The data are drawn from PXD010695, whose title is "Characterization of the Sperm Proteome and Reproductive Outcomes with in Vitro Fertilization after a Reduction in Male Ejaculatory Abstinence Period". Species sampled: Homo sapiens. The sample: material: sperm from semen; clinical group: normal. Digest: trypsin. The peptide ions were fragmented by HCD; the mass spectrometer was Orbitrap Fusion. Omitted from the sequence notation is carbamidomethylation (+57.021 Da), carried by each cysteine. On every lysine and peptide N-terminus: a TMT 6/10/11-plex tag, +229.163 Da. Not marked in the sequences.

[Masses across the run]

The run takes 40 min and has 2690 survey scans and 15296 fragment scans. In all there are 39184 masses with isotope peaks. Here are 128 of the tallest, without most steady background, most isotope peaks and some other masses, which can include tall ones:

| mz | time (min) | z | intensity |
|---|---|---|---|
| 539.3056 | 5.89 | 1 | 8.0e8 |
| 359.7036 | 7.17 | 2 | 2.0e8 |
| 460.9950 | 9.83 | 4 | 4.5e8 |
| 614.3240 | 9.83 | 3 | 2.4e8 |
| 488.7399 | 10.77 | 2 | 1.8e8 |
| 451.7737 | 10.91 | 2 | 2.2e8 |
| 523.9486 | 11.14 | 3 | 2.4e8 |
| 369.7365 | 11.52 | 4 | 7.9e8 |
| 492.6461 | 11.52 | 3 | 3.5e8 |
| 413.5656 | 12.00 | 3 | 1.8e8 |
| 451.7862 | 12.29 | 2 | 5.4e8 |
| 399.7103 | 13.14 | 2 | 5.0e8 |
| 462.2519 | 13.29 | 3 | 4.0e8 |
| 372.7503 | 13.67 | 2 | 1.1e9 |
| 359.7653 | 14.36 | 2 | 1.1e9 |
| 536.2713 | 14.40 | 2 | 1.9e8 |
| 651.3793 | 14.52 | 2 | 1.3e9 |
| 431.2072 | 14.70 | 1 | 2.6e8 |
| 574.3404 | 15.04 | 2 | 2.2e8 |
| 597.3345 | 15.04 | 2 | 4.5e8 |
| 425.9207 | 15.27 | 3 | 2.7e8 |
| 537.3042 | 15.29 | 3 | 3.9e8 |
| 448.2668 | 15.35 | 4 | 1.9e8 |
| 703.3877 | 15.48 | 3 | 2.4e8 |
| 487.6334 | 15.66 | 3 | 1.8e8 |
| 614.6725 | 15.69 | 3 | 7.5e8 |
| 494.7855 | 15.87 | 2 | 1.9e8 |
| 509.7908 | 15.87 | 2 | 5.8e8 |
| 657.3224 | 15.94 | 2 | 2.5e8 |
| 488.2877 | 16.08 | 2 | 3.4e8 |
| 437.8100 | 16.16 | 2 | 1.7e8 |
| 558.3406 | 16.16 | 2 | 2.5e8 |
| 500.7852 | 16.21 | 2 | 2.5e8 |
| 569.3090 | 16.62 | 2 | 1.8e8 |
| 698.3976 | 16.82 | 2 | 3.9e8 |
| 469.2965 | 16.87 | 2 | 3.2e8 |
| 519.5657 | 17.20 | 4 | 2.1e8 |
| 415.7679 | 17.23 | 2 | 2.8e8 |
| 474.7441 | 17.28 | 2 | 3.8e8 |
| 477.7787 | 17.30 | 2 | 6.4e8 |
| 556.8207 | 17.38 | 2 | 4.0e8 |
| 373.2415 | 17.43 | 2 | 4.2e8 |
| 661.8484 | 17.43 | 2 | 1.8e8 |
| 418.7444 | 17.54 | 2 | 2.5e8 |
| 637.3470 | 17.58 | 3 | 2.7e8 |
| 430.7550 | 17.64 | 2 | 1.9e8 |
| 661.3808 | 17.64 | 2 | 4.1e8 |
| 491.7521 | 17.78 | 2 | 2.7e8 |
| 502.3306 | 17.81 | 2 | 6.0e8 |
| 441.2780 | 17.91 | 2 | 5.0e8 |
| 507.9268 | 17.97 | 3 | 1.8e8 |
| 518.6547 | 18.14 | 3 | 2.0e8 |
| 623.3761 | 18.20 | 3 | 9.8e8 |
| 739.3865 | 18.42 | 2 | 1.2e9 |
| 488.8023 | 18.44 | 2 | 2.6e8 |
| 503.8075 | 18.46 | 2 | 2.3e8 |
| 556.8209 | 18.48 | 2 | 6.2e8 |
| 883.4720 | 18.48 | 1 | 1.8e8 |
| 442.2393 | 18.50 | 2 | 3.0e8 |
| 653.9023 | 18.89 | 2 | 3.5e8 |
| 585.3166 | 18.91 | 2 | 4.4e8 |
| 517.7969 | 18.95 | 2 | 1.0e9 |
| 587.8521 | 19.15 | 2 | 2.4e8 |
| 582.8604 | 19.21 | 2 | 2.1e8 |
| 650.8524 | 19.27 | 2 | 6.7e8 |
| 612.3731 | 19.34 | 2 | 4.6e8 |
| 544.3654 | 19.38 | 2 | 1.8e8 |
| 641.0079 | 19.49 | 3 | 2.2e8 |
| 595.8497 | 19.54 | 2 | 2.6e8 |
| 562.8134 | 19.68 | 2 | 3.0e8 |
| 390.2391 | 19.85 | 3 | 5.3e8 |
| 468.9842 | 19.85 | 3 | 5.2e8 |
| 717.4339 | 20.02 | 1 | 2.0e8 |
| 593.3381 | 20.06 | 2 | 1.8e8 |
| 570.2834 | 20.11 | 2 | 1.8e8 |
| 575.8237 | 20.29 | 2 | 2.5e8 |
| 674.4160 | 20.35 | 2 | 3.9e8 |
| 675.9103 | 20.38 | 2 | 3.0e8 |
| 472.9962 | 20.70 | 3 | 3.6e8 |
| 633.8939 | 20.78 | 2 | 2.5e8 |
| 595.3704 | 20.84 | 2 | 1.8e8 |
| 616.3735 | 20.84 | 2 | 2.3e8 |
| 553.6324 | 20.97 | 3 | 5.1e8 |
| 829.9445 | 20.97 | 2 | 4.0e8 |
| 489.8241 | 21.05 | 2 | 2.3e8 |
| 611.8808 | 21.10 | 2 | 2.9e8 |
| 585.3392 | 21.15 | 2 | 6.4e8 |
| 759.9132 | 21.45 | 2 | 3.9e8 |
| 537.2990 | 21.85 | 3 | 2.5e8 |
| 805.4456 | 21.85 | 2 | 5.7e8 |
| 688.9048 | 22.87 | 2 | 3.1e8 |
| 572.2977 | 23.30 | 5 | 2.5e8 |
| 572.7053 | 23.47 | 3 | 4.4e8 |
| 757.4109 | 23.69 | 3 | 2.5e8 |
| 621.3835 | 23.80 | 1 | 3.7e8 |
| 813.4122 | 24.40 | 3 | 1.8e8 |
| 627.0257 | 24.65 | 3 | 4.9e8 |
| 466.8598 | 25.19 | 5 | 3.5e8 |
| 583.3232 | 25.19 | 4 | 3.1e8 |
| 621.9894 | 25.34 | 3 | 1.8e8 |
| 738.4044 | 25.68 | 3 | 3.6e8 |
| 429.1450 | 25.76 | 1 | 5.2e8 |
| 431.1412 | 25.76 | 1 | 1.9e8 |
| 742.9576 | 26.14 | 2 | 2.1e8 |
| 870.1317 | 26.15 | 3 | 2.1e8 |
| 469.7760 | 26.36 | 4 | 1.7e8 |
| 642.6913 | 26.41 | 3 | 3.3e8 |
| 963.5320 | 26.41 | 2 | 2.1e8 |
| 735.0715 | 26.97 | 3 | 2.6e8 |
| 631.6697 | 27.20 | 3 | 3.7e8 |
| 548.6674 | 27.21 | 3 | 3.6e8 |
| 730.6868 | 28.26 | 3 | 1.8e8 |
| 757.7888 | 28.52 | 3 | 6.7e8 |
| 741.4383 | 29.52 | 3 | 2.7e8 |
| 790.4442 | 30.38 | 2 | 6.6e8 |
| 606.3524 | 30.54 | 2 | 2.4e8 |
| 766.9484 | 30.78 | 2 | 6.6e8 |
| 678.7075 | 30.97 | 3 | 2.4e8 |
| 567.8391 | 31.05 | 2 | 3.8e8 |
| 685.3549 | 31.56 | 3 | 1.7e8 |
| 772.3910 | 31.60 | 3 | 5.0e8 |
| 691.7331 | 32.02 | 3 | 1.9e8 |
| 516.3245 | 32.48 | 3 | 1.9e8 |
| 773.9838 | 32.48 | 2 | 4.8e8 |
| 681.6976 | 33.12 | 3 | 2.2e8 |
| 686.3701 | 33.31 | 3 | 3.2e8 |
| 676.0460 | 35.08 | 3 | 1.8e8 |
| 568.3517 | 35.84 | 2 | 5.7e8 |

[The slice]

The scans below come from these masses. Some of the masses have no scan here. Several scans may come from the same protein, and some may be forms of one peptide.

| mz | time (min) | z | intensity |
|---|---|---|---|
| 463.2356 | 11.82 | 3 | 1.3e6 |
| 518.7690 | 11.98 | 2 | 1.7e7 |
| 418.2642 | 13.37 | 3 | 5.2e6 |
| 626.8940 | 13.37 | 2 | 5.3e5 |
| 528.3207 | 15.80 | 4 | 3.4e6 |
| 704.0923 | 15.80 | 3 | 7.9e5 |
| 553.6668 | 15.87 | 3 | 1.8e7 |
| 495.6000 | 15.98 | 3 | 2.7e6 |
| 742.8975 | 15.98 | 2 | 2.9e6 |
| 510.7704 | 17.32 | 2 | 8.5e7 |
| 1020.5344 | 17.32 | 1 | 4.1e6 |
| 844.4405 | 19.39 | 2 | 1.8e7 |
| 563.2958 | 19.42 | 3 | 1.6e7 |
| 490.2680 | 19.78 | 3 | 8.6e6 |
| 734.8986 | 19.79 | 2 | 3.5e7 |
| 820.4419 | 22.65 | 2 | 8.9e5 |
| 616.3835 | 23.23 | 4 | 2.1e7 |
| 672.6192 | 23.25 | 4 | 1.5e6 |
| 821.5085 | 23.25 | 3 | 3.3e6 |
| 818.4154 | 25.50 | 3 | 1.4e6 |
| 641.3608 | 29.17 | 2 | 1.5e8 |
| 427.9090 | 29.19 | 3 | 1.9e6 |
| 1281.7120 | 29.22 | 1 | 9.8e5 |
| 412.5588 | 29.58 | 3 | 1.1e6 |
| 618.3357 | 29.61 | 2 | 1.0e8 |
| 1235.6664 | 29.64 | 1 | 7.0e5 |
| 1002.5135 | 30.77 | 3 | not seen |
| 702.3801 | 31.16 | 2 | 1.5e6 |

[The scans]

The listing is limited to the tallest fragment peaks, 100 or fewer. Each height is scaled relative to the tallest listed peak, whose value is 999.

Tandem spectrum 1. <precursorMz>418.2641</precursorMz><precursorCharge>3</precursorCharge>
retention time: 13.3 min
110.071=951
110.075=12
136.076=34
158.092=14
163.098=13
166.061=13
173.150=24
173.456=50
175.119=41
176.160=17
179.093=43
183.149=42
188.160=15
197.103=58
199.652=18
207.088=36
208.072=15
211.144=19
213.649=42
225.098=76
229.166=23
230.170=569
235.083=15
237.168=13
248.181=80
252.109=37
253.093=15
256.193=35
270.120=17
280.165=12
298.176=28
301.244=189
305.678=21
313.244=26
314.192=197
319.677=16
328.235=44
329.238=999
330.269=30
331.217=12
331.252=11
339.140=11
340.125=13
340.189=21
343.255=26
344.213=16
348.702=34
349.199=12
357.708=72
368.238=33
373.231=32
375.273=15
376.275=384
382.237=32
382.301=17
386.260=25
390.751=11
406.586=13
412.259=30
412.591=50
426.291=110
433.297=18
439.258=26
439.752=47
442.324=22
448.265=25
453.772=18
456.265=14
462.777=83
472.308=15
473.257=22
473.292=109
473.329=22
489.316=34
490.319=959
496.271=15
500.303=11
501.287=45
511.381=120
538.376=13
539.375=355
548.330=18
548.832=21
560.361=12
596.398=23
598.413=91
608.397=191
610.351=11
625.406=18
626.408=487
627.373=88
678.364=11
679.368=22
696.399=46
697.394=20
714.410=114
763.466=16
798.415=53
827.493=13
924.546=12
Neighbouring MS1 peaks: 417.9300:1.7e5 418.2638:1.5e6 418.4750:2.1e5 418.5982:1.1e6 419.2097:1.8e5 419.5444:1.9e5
Sequence: VPISHNK (very high, 99%)
Source protein: EF-hand calcium-binding domain-containing protein 3 (EFCAB3, Q8N7B9)
Matched peaks: 110.071 Imm-H, 183.149 int. PI-CO, 197.103 int. SH-CO, 207.088 int. SH-H2O, 211.144 int. PI, 225.098 int. SH, 230.170 cleaved tag, 252.109 int. HN, 280.165 int. PIS-H2O, 298.176 int. PIS, 301.244 a1, 305.678 y3-NH3(2+), 314.192 y3(2+), 329.238 b1, 339.140 int. SHN, 348.702 y4-H2O(2+), 349.199 y4-NH3(2+), 357.708 y4(2+), 373.231 b5-H2O(2+), 376.275 y1, 382.237 b5(2+), 412.259 precursor-H2O(3+), 412.591 precursor-NH3(3+), 426.291 b2, 439.258 b6(2+), 453.772 y6-H2O(2+), 462.777 y6(2+), 472.308 y2-H2O, 473.292 y2-NH3, 490.319 y2, 511.381 a3, 539.375 b3, 598.413 a4, 608.397 b4-H2O, 610.351 y3-NH3, 626.408 b4, 627.373 y3, 696.399 y4-H2O, 714.410 y4, 763.466 b5, 827.493 y5, 924.546 y6

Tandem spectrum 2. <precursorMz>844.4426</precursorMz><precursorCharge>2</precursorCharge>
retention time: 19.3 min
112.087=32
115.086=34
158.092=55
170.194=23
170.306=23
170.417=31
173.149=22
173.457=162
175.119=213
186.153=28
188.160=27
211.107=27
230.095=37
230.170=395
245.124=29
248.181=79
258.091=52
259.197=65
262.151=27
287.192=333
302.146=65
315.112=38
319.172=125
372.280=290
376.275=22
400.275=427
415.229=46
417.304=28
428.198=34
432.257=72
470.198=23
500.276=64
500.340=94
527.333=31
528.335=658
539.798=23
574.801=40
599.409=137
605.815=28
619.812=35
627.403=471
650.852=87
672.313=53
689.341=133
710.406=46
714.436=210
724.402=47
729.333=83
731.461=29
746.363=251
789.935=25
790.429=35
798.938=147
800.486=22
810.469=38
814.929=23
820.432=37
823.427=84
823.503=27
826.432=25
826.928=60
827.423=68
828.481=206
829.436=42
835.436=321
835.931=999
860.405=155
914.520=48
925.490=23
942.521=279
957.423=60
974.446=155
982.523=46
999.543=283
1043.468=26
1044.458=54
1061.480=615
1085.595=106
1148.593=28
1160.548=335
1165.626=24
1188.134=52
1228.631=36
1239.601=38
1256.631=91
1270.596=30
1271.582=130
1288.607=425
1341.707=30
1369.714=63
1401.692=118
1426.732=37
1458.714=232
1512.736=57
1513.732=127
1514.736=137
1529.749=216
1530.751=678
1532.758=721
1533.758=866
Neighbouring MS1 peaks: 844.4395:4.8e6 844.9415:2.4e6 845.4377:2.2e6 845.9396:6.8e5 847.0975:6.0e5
Sequence: GIQVSNNGPCLGSR (very high, 99%)
Source protein: Long-chain-fatty-acid--CoA ligase 1 (ACSL1, P33121)
Matched peaks: 112.087 Imm-R-NH3, 158.092 y1-NH3, 175.119 y1, 230.095 int. PC-CO, 230.170 cleaved tag, 245.124 y2-NH3, 258.091 int. PC, 259.197 a1, 262.151 y2, 287.192 b1, 302.146 y3-NH3, 315.112 int. GPC, 319.172 y3, 372.280 a2, 400.275 b2, 415.229 y4-NH3, 428.198 int. GPCL, 432.257 y4, 500.340 a3, 528.335 b3, 599.409 a4, 627.403 b4, 672.313 y6-NH3, 689.341 y6, 714.436 b5, 729.333 y7-NH3, 746.363 y7, 800.486 a6, 810.469 b6-H2O, 828.481 b6, 835.436 precursor-H2O(2+), 835.931 precursor-NH3(2+), 860.405 y8, 914.520 a7, 925.490 b7-NH3, 942.521 b7, 957.423 y9-NH3, 974.446 y9, 982.523 b8-NH3, 999.543 b8, 1043.468 y10-H2O, 1044.458 y10-NH3, 1061.480 y10, 1160.548 y11, 1228.631 a10, 1239.601 b10-NH3, 1256.631 b10, 1270.596 y12-H2O, 1271.582 y12-NH3, 1288.607 y12, 1341.707 a11, 1369.714 b11, 1401.692 y13, 1426.732 b12

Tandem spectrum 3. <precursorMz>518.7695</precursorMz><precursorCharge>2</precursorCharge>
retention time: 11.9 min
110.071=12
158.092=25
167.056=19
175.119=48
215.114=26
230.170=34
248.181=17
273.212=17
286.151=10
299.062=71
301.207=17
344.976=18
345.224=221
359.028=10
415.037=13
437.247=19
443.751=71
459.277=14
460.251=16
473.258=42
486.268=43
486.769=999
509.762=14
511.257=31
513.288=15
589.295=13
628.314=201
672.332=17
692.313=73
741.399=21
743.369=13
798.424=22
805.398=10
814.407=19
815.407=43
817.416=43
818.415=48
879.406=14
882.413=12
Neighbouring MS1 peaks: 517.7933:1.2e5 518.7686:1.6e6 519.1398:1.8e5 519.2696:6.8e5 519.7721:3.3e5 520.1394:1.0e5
Sequence: AM(+15.99)EDLGR (very high, 99%)
Source protein: Long-chain-fatty-acid--CoA ligase 1 (ACSL1, P33121)
Matched peaks: 158.092 y1-NH3, 175.119 y1, 215.114 y2-NH3, 230.170 cleaved tag, 273.212 a1, 301.207 b1, 345.224 y3, 460.251 y4, 486.769 precursor-CH4SO(2+), 509.762 precursor-H2O(2+), 513.288 b3-CH4SO, 589.295 y5, 628.314 b4-CH4SO, 672.332 y6-CH4SO, 692.313 b4, 741.399 b5-CH4SO, 798.424 b6-CH4SO, 805.398 b5

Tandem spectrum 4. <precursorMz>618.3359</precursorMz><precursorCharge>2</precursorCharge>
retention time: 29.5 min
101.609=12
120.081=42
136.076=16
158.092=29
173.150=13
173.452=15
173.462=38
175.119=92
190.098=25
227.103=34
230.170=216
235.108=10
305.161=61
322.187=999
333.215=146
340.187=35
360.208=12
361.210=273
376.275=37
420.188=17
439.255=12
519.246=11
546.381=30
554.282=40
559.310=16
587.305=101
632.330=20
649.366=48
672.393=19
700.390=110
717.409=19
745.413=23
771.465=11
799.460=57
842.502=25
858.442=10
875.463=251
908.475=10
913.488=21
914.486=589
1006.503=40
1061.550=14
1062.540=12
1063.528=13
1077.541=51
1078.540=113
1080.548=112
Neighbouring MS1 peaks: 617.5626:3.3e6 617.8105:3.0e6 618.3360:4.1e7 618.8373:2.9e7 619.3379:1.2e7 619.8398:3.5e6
Sequence: MPELVDFR (very high, 99%)
Source protein: Long-chain-fatty-acid--CoA ligase 1 (ACSL1, P33121)
Matched peaks: 120.081 Imm-F, 158.092 y1-NH3, 175.119 y1, 227.103 int. PE, 230.170 cleaved tag, 305.161 y2-NH3, 322.187 y2, 333.215 a1, 340.187 int. PEL, 361.210 b1, 420.188 y3-NH3, 439.255 int. PELV, 554.282 int. PELVD, 559.310 a3, 587.305 b3, 649.366 y5, 672.393 a4, 700.390 b4, 771.465 a5, 799.460 b5, 858.442 y7-NH3, 875.463 y7, 914.486 b6, 1061.550 b7

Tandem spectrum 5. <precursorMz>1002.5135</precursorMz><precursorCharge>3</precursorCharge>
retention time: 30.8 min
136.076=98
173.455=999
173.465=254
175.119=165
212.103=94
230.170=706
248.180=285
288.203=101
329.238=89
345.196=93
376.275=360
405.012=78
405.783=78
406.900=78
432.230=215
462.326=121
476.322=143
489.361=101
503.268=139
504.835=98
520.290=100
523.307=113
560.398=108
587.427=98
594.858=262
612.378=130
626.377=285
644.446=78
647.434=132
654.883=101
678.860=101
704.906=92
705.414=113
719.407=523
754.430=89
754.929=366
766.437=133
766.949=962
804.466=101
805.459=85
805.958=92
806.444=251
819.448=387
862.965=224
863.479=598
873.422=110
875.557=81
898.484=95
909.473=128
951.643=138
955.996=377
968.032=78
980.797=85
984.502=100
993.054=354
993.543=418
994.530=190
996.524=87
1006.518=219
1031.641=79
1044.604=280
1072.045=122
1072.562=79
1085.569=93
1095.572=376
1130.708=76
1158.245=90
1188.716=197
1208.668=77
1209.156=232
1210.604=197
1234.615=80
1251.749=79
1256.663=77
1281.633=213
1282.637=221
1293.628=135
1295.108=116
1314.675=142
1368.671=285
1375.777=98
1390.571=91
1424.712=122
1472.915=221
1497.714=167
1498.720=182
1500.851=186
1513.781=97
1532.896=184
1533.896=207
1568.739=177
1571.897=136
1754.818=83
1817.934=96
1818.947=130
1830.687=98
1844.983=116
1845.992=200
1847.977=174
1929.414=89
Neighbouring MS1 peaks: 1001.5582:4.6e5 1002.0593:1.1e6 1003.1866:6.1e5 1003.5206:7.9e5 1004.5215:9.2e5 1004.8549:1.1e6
Sequence: KGPPLGGGEGEAESADTMPFVMLTR (high, 90%)
Source protein: Regulator of nonsense transcripts 2 (UPF2, Q9HAU5)
Matched peaks: 175.119 y1, 230.170 cleaved tag, 476.322 b5(2+), 503.268 y4-NH3, 504.835 b6(2+), 520.290 y4, 587.427 b1, 626.377 b9(2+), 644.446 b2, 654.883 b10(2+), 719.407 b11(2+), 754.929 b12(2+), 766.437 y6, 819.448 b13(2+), 862.965 b14(2+), 863.479 y7, 898.484 b15(2+), 951.643 b5, 955.996 b16(2+), 994.530 y8, 996.524 precursor-H2O(3+), 1006.518 b17(2+), 1072.045 b18(2+), 1095.572 y9, 1210.604 y10, 1234.615 b21-H2O(2+), 1251.749 b9, 1281.633 y11, 1282.637 y11 13C, 1368.671 y12, 1497.714 y13, 1498.720 y13 13C, 1568.739 y14, 1754.818 y16

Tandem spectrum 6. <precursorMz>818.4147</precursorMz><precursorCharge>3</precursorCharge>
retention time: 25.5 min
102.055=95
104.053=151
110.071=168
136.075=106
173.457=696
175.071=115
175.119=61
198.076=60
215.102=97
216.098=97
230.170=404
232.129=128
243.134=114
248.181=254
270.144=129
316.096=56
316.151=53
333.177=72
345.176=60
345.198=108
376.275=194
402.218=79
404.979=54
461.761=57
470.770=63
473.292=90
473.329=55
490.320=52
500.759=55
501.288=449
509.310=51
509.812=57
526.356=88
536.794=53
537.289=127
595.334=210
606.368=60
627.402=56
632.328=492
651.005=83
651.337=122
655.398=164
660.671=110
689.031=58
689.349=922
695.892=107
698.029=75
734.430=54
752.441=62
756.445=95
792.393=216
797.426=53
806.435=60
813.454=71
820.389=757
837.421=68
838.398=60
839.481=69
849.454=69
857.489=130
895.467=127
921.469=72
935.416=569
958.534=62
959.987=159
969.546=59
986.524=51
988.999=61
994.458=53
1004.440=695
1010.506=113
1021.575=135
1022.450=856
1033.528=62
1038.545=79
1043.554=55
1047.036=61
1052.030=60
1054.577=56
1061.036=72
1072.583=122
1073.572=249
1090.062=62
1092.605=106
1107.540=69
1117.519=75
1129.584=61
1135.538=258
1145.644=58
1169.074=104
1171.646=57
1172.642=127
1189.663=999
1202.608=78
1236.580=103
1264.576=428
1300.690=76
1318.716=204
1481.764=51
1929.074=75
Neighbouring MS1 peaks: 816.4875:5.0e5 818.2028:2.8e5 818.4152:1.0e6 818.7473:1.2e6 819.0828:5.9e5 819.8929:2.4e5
Sequence: DGVMGMN(+0.98)SIEPAKETTTNV (very high, 99%)
Source protein: Solute carrier family 2, facilitated glucose transporter member 14 (SLC2A14, Q8TDB8)
Matched peaks: 102.055 Imm-E, 104.053 Imm-M, 215.102 y2-NH3, 216.098 int. TN, 230.170 cleaved tag, 232.129 y2, 243.134 int. IE, 316.151 y3-NH3, 333.177 y3, 345.198 b1, 402.218 b2, 473.292 a3, 501.288 b3, 526.356 int. PAK, 595.334 y9(2+), 632.328 b4, 651.337 y10-NH3(2+), 655.398 int. EPAK, 689.349 b5, 756.445 int. PAKET, 792.393 a6, 820.389 b6, 857.489 int. PAKETT, 895.467 b13(2+), 935.416 b7, 959.987 b14(2+), 994.458 a8, 1004.440 b8-H2O, 1010.506 b15(2+), 1021.575 y7, 1022.450 b8, 1052.030 b16-H2O(2+), 1061.036 b16(2+), 1092.605 y8, 1107.540 a9, 1117.519 b9-H2O, 1135.538 b9, 1171.646 y9-H2O, 1172.642 y9-NH3, 1189.663 y9, 1236.580 a10, 1264.576 b10, 1300.690 y10-H2O, 1318.716 y10

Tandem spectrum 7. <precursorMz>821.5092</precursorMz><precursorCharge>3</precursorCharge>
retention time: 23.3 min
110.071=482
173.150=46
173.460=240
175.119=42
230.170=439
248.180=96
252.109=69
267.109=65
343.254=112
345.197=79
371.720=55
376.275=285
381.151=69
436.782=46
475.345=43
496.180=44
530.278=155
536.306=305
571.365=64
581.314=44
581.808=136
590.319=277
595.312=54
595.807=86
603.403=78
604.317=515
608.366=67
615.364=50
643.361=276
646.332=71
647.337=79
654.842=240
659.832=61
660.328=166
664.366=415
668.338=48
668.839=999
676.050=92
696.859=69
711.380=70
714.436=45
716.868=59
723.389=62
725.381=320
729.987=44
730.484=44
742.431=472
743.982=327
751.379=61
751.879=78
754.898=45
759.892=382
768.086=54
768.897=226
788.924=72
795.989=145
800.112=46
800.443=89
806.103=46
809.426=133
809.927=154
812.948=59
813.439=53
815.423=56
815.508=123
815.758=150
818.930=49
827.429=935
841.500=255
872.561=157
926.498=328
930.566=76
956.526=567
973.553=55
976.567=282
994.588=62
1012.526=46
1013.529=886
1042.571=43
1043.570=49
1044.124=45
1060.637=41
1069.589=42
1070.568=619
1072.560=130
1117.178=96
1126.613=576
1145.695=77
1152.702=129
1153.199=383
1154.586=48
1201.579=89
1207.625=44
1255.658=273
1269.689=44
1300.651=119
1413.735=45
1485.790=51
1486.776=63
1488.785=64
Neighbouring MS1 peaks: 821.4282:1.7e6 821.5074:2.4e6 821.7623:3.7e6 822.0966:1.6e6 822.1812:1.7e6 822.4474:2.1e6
Sequence: LGKDSGLKPFEQVK (high, 90%)
Source protein: Long-chain-fatty-acid--CoA ligase 1 (ACSL1, P33121)
Matched peaks: 230.170 cleaved tag, 343.254 b1, 376.275 y1, 436.782 b4(2+), 475.345 y2, 603.403 y3, 714.436 y4-H2O, 743.982 b8(2+), 795.989 y10(2+), 815.508 precursor-H2O(3+), 872.561 b4, 930.566 b11(2+), 976.567 y6, 994.588 b12(2+), 1044.124 b13(2+), 1060.637 y13(2+)

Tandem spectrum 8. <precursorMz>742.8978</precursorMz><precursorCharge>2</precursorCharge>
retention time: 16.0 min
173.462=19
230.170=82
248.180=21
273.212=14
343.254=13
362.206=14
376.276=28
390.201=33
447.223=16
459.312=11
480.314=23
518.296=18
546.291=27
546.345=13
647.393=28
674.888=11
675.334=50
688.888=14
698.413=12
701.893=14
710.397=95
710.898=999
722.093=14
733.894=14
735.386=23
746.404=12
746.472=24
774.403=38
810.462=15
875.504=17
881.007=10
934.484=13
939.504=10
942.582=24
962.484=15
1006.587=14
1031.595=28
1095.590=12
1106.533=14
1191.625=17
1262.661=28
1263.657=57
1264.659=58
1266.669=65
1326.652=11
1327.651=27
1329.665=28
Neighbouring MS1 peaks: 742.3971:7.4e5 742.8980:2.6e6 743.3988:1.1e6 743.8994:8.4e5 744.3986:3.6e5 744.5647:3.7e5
Sequence: CGVEVTSM(+15.99)K (high, 90%)
Source protein: Long-chain-fatty-acid--CoA ligase 1 (ACSL1, P33121)
Matched peaks: 230.170 cleaved tag, 362.206 a1, 376.276 y1, 390.201 b1, 447.223 b2, 459.312 y2-CH4SO, 518.296 a3, 546.291 b3, 546.345 y3-CH4SO, 647.393 y4-CH4SO, 675.334 b4, 710.898 precursor-CH4SO(2+), 733.894 precursor-H2O(2+), 746.404 a5, 774.403 b5, 810.462 y5, 875.504 y6-CH4SO, 934.484 a7, 939.504 y6, 962.484 b7, 1031.595 y8-CH4SO, 1095.590 y8

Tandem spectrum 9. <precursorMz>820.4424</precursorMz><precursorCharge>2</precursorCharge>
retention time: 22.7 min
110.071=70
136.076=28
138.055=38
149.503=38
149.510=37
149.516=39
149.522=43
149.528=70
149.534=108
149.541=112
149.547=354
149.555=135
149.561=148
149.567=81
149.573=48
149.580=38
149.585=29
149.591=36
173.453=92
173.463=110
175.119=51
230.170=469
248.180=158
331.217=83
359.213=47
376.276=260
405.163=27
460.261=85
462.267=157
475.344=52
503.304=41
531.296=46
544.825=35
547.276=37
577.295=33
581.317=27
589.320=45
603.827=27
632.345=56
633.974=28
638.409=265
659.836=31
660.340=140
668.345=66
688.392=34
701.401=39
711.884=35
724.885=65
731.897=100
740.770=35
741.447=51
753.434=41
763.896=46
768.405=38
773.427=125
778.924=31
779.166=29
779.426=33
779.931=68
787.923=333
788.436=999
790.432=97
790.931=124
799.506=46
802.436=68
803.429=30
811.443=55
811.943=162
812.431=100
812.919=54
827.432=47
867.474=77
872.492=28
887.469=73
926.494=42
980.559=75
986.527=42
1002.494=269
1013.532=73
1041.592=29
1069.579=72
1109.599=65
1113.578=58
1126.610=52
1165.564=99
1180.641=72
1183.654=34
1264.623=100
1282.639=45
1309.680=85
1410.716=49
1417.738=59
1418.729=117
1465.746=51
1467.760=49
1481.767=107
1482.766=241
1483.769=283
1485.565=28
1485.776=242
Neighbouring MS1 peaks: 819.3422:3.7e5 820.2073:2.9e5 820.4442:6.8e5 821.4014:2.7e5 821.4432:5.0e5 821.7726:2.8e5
Sequence: TEAELNDYVK (high, 90%)
Source protein: Serine protease 58 (PRSS58, Q8IYP2)
Matched peaks: 136.076 Imm-Y, 230.170 cleaved tag, 331.217 b1, 376.276 y1, 460.261 b2, 475.344 y2, 503.304 a3, 531.296 b3, 632.345 a4, 638.409 y3, 660.340 b4, 753.434 y4, 773.427 b5, 811.443 precursor-H2O(2+), 811.943 precursor-NH3(2+), 867.474 y5, 887.469 b6, 980.559 y6, 1002.494 b7, 1109.599 y7, 1165.564 b8, 1180.641 y8, 1264.623 b9, 1309.680 y9
Likely co-fragmented peptide: EVMVNM(+15.99)LNSLSR, 2+, precursor 819.43. Ions: 175.119 y1, 462.267 y4, 589.320 b3, 688.392 b4, 802.436 b5

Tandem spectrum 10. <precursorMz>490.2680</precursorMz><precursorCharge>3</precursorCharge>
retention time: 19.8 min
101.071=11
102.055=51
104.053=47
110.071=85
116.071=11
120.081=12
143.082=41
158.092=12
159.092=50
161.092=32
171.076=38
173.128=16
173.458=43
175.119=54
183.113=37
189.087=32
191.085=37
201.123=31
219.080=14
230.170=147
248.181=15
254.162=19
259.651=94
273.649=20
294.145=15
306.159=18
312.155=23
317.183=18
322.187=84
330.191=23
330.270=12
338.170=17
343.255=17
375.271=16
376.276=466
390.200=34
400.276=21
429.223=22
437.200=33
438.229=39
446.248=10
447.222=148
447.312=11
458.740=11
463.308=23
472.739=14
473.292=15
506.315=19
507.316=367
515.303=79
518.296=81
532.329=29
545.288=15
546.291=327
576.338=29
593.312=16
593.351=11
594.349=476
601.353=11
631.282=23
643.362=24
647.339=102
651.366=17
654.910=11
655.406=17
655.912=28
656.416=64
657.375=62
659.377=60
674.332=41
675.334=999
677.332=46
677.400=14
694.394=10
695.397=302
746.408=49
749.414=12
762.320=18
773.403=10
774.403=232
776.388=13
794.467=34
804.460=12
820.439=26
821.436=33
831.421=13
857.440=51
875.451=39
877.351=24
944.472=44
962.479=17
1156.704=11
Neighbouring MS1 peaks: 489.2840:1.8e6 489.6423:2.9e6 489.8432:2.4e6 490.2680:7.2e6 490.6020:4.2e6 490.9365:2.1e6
Relative to scan 8, this peptide measures about 16.00 Da lighter. Shared peaks include scan 8's b1, b2, b3, b4, b5, b7 and y1. Shifted by that mass: that scan's y5 to 794.467.
Sequence: CGVEVTSMK (very high, 99%)
Source protein: Long-chain-fatty-acid--CoA ligase 1 (ACSL1, P33121)
Matched peaks: 102.055 Imm-E, 104.053 Imm-M, 161.092 int. TS-CO, 171.076 int. TS-H2O, 173.128 int. VT-CO, 183.113 int. VT-H2O, 189.087 int. TS, 191.085 int. SM-CO, 201.123 int. VT, 219.080 int. SM, 230.170 cleaved tag, 254.162 y2(2+), 376.276 y1, 390.200 b1, 447.222 b2, 507.316 y2, 518.296 a3, 546.291 b3, 576.338 y3-H2O, 594.349 y3, 647.339 a4, 675.334 b4, 695.397 y4, 746.408 a5, 774.403 b5, 794.467 y5, 857.440 b6-H2O, 875.451 b6, 944.472 b7-H2O, 962.479 b7

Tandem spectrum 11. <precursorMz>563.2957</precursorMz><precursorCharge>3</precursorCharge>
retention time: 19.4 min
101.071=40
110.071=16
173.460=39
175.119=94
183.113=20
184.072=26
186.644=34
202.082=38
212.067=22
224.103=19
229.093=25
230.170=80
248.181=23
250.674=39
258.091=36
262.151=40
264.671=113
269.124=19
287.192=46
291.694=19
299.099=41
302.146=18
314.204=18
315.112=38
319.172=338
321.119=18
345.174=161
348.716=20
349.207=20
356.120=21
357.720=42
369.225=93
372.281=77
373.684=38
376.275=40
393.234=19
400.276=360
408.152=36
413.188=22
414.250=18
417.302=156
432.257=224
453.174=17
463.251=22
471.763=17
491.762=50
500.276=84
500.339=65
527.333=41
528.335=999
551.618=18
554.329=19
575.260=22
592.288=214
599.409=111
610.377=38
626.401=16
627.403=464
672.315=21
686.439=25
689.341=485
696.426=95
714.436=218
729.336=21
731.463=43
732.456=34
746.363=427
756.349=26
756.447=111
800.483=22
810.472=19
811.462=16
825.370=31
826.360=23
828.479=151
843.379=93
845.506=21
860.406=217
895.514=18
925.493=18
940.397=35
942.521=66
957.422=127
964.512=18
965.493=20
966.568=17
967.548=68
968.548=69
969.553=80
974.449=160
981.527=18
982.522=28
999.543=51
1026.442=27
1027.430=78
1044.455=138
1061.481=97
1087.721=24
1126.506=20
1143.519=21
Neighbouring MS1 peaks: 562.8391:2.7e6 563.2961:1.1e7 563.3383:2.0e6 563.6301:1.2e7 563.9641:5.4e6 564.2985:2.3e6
Same neutral mass as scan 2, at another charge and at about the same time. Recurring here: scan 2's y2, y3, y4, y6, y7, y8, y9 and y10.
Sequence: GIQVSNNGPCLGSR (very high, 99%)
Source protein: Long-chain-fatty-acid--CoA ligase 1 (ACSL1, P33121)
Matched peaks: 101.071 Imm-Q, 175.119 y1, 184.072 int. SN-H2O, 202.082 int. SN, 229.093 int. NN, 230.170 cleaved tag, 258.091 int. PC, 262.151 y2, 269.124 int. NGP, 287.192 b1, 302.146 y3-NH3, 315.112 int. GPC, 319.172 y3, 345.174 y6(2+), 372.281 a2, 373.684 y7(2+), 400.276 b2, 414.250 y4-H2O, 432.257 y4, 500.339 a3, 528.335 b3, 575.260 y5-NH3, 592.288 y5, 599.409 a4, 610.377 b4-NH3, 627.403 b4, 672.315 y6-NH3, 686.439 a5, 689.341 y6, 696.426 b5-H2O, 714.436 b5, 729.336 y7-NH3, 746.363 y7, 800.483 a6, 810.472 b6-H2O, 828.479 b6, 843.379 y8-NH3, 860.406 y8, 925.493 b7-NH3, 942.521 b7, 957.422 y9-NH3, 974.449 y9, 981.527 b8-H2O, 982.522 b8-NH3, 999.543 b8, 1044.455 y10-NH3, 1061.481 y10, 1143.519 y11-NH3

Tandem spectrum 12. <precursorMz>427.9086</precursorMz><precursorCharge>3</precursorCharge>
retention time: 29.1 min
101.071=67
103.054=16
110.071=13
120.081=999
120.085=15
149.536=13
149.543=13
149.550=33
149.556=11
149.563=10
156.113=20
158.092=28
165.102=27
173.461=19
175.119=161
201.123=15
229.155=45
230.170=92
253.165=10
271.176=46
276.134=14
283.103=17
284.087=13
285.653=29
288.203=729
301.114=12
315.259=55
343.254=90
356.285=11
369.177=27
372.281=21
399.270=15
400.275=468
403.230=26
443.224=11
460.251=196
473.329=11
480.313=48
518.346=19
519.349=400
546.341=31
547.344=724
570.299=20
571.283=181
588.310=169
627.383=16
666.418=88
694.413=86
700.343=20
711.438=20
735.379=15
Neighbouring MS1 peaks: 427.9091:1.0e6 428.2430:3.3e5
Sequence: IGFFQGDIR (very high, 99%)
Source protein: Long-chain-fatty-acid--CoA ligase 1 (ACSL1, P33121)
Matched peaks: 101.071 Imm-Q, 120.081 Imm-F, 158.092 y1-NH3, 175.119 y1, 230.170 cleaved tag, 271.176 y2-NH3, 276.134 int. FQ, 285.653 y5-H2O(2+), 288.203 y2, 301.114 int. QGD, 315.259 a1, 343.254 b1, 372.281 a2, 400.275 b2, 403.230 y3, 443.224 y4-NH3, 460.251 y4, 519.349 a3, 547.344 b3, 570.299 y5-H2O, 571.283 y5-NH3, 588.310 y5, 666.418 a4, 694.413 b4, 735.379 y6

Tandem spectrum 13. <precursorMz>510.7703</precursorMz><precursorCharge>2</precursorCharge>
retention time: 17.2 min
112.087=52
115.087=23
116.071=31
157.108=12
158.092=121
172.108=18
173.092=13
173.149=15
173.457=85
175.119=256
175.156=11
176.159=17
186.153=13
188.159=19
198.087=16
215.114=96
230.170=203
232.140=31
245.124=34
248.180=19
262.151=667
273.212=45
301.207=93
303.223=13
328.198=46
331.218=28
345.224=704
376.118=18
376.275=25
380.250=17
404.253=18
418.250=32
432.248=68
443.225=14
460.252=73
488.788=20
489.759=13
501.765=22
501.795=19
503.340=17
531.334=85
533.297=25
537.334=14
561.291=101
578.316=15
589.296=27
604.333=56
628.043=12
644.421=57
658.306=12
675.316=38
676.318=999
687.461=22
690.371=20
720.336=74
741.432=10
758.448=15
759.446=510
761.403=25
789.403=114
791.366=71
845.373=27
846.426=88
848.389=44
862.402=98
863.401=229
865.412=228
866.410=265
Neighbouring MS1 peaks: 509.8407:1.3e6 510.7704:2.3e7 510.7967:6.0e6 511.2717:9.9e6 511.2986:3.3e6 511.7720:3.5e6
Against scan 3, this peptide measures about 16.00 Da lighter. The peaks in common include scan 3's b1, y1, y3, y4 and y5. Shifted by that mass: that scan's b4 to 676.318, b5 to 789.403.
Sequence: AMEDLGR (very high, 99%)
Source protein: Long-chain-fatty-acid--CoA ligase 1 (ACSL1, P33121)
Matched peaks: 112.087 Imm-R-NH3, 157.108 y1-H2O, 158.092 y1-NH3, 175.119 y1, 215.114 y2-NH3, 230.170 cleaved tag, 232.140 y2, 273.212 a1, 301.207 b1, 328.198 y3-NH3, 345.224 y3, 376.118 int. MED, 404.253 a2, 432.248 b2, 443.225 y4-NH3, 460.252 y4, 501.765 precursor-H2O(2+), 533.297 a3, 561.291 b3, 589.296 y5, 658.306 b4-H2O, 676.318 b4, 720.336 y6, 761.403 a5, 789.403 b5, 846.426 b6

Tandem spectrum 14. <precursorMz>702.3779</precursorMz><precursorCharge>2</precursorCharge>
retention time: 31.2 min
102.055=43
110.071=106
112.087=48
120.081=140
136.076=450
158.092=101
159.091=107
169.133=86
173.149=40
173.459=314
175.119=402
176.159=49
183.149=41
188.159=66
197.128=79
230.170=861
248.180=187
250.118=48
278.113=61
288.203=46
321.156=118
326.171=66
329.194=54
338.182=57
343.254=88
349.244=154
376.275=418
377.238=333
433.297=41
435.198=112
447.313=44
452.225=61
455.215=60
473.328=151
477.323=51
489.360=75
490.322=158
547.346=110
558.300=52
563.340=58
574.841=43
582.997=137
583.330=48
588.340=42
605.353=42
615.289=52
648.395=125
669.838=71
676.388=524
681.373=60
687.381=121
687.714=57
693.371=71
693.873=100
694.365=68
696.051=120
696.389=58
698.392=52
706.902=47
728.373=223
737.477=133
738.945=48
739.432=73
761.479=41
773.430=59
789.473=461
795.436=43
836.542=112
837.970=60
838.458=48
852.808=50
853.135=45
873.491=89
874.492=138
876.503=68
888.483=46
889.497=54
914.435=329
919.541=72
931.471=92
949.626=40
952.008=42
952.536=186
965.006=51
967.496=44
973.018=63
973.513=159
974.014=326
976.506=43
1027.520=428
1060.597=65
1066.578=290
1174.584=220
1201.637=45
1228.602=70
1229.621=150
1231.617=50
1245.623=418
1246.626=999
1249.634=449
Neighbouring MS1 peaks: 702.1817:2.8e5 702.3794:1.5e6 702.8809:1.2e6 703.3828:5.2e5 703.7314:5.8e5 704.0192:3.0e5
Sequence: FLGELYNYR (very high, 99%)
Source protein: Regulator of nonsense transcripts 2 (UPF2, Q9HAU5)
Matched peaks: 102.055 Imm-E, 112.087 Imm-R-NH3, 120.081 Imm-F, 136.076 Imm-Y, 158.092 y1-NH3, 175.119 y1, 230.170 cleaved tag, 321.156 y2-NH3, 338.182 y2, 349.244 a1, 377.238 b1, 435.198 y3-NH3, 452.225 y3, 490.322 b2, 547.346 b3, 615.289 y4, 648.395 a4, 676.388 b4, 693.371 precursor-H2O(2+), 693.873 precursor-NH3(2+), 728.373 y5, 761.479 a5, 789.473 b5, 914.435 y7, 952.536 b6, 1027.520 y8, 1066.578 b7

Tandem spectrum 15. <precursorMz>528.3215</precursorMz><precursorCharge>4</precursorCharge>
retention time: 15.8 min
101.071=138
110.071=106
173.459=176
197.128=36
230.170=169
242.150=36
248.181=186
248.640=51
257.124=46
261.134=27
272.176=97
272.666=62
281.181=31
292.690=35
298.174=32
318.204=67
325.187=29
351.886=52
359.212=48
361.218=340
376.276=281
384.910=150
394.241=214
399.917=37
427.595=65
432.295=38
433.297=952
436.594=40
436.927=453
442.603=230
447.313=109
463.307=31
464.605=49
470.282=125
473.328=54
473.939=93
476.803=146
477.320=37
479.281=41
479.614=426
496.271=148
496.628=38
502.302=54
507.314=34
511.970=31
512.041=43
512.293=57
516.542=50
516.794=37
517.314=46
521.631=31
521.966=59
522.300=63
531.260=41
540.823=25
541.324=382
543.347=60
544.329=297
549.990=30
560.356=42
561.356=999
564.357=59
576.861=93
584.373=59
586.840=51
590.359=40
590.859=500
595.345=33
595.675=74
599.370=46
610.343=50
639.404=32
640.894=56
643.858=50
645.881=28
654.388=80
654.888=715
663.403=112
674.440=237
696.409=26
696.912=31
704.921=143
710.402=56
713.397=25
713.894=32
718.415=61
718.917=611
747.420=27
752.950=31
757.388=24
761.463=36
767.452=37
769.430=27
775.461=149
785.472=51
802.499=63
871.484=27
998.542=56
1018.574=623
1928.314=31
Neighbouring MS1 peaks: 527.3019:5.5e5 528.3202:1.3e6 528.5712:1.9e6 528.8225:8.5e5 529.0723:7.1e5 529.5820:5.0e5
Sequence: EHVKEVQQLQGK (very high, 99%)
Source protein: Ribosome-binding protein 1 (RRBP1, Q9P2E9)
Matched peaks: 101.071 Imm-Q, 110.071 Imm-H, 230.170 cleaved tag, 242.150 int. QL, 248.640 b2(2+), 257.124 int. QQ, 272.666 y3-NH3(2+), 281.181 y3(2+), 298.174 b3(2+), 318.204 b4(3+), 359.212 b1, 361.218 b5(3+), 376.276 y1, 394.241 b6(3+), 433.297 y2, 436.927 b7(3+), 476.803 b4(2+), 479.614 b8(3+), 496.271 b2, 517.314 b9(3+), 541.324 b5(2+), 543.347 y3-H2O, 544.329 y3-NH3, 561.356 y3, 590.859 b6(2+), 595.345 b3, 645.881 b7-H2O(2+), 654.888 b7(2+), 674.440 y4, 710.402 b8-NH3(2+), 718.917 b8(2+), 775.461 b9(2+), 785.472 y5-NH3, 802.499 y5

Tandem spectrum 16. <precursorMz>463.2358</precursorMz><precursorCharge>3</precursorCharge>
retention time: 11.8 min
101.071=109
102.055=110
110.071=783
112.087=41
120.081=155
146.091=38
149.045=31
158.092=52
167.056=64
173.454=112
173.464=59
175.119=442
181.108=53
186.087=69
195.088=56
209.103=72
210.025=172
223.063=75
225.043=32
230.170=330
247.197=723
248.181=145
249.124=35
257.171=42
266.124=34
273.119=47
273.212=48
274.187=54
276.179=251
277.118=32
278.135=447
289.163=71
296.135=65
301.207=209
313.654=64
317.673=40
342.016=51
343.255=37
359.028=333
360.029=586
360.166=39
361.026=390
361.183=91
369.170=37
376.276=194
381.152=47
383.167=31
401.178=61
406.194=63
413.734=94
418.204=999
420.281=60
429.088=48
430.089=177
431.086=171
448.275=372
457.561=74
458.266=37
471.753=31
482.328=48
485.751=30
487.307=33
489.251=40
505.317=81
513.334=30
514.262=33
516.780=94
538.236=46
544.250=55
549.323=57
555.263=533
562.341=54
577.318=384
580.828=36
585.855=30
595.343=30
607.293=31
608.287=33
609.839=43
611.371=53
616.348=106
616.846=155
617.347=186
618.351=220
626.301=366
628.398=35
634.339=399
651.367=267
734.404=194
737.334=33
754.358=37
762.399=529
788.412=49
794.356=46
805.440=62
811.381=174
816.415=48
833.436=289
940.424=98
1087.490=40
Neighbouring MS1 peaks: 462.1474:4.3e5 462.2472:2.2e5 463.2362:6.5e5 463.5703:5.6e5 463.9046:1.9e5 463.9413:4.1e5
Sequence: AFEGQAHGADR (very high, 99%)
Source protein: Solute carrier family 2, facilitated glucose transporter member 14 (SLC2A14, Q8TDB8) (or a close relative)
Matched peaks: 101.071 Imm-Q, 102.055 Imm-E, 110.071 Imm-H, 112.087 Imm-R-NH3, 120.081 Imm-F, 158.092 y1-NH3, 175.119 y1, 181.108 int. AH-CO, 186.087 int. GQ, 195.088 int. HG, 209.103 int. AH, 230.170 cleaved tag, 249.124 int. FE-CO, 266.124 int. AHG, 273.119 y2-NH3, 273.212 a1, 277.118 int. FE, 278.135 y5(2+), 301.207 b1, 313.654 y6(2+), 361.183 y3, 369.170 y7-NH3(2+), 381.152 int. HGAD, 401.178 y4-NH3, 406.194 y8(2+), 418.204 y4, 420.281 a2, 448.275 b2, 457.561 precursor-NH3(3+), 485.751 b7(2+), 514.262 b8(2+), 538.236 y5-NH3, 544.250 y10(2+), 549.323 a3, 555.263 y5, 577.318 b3, 607.293 b10(2+), 608.287 y6-H2O, 626.301 y6, 634.339 b4, 734.404 a5, 737.334 y7-NH3, 754.358 y7, 762.399 b5, 794.356 y8-NH3, 805.440 a6, 811.381 y8, 816.415 b6-NH3, 833.436 b6, 940.424 y9, 1087.490 y10

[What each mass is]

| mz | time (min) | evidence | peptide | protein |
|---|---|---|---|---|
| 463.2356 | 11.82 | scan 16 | AFEGQAHGADR | SLC2A14 (or a close relative) |
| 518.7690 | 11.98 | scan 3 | AM(+15.99)EDLGR | ACSL1 |
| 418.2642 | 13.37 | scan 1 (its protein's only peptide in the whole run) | VPISHNK | EFCAB3 (rests on one peptide) |
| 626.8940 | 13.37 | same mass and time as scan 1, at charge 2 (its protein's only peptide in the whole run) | VPISHNK | EFCAB3 (rests on one peptide) |
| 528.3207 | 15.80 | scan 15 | EHVKEVQQLQGK | RRBP1 |
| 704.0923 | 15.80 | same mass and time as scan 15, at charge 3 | EHVKEVQQLQGK | RRBP1 |
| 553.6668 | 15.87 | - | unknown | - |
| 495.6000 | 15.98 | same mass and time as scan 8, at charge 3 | CGVEVTSM(+15.99)K | ACSL1 |
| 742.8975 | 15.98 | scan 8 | CGVEVTSM(+15.99)K | ACSL1 |
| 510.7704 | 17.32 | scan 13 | AMEDLGR | ACSL1 |
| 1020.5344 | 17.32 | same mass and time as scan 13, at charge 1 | AMEDLGR | ACSL1 |
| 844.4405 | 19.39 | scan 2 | GIQVSNNGPCLGSR | ACSL1 |
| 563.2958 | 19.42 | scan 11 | GIQVSNNGPCLGSR | ACSL1 |
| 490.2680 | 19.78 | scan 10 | CGVEVTSMK | ACSL1 |
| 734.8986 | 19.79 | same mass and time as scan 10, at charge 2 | CGVEVTSMK | ACSL1 |
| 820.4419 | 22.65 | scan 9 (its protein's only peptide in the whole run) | TEAELNDYVK | PRSS58 (rests on one peptide) |
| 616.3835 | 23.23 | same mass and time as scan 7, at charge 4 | LGKDSGLKPFEQVK | ACSL1 |
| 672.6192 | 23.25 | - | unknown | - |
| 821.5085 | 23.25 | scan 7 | LGKDSGLKPFEQVK | ACSL1 |
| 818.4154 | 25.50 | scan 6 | DGVMGMN(+0.98)SIEPAKETTTNV | SLC2A14 |
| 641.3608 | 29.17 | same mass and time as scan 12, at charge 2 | IGFFQGDIR | ACSL1 |
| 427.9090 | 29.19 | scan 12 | IGFFQGDIR | ACSL1 |
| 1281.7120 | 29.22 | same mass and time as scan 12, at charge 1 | IGFFQGDIR | ACSL1 |
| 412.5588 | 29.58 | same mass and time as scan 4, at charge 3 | MPELVDFR | ACSL1 |
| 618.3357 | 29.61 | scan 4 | MPELVDFR | ACSL1 |
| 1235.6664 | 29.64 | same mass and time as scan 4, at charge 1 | MPELVDFR | ACSL1 |
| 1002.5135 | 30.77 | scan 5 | KGPPLGGGEGEAESADTMPFVMLTR | UPF2 |
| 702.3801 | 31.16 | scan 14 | FLGELYNYR | UPF2 |

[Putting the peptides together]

- Scans 2, 3, 4, 7, 8, 10, 11, 12 and 13: 6 peptides of Long-chain-fatty-acid--CoA ligase 1 (ACSL1, P33121). These scans cover residues 12-19, 99-112, 241-256, 341-349 and 641-654 of its 698 residues.
- Scans 5 and 14: 2 peptides of Regulator of nonsense transcripts 2 (UPF2, Q9HAU5). These scans cover residues 874-882 and 1152-1176 of its 1272 residues.
- Scans 6 and 16: 2 peptides of Solute carrier family 2, facilitated glucose transporter member 14 (SLC2A14, Q8TDB8). These scans cover residues 488-498 and 502-520 of its 520 residues. 1 of the peptides could also come from a close relative.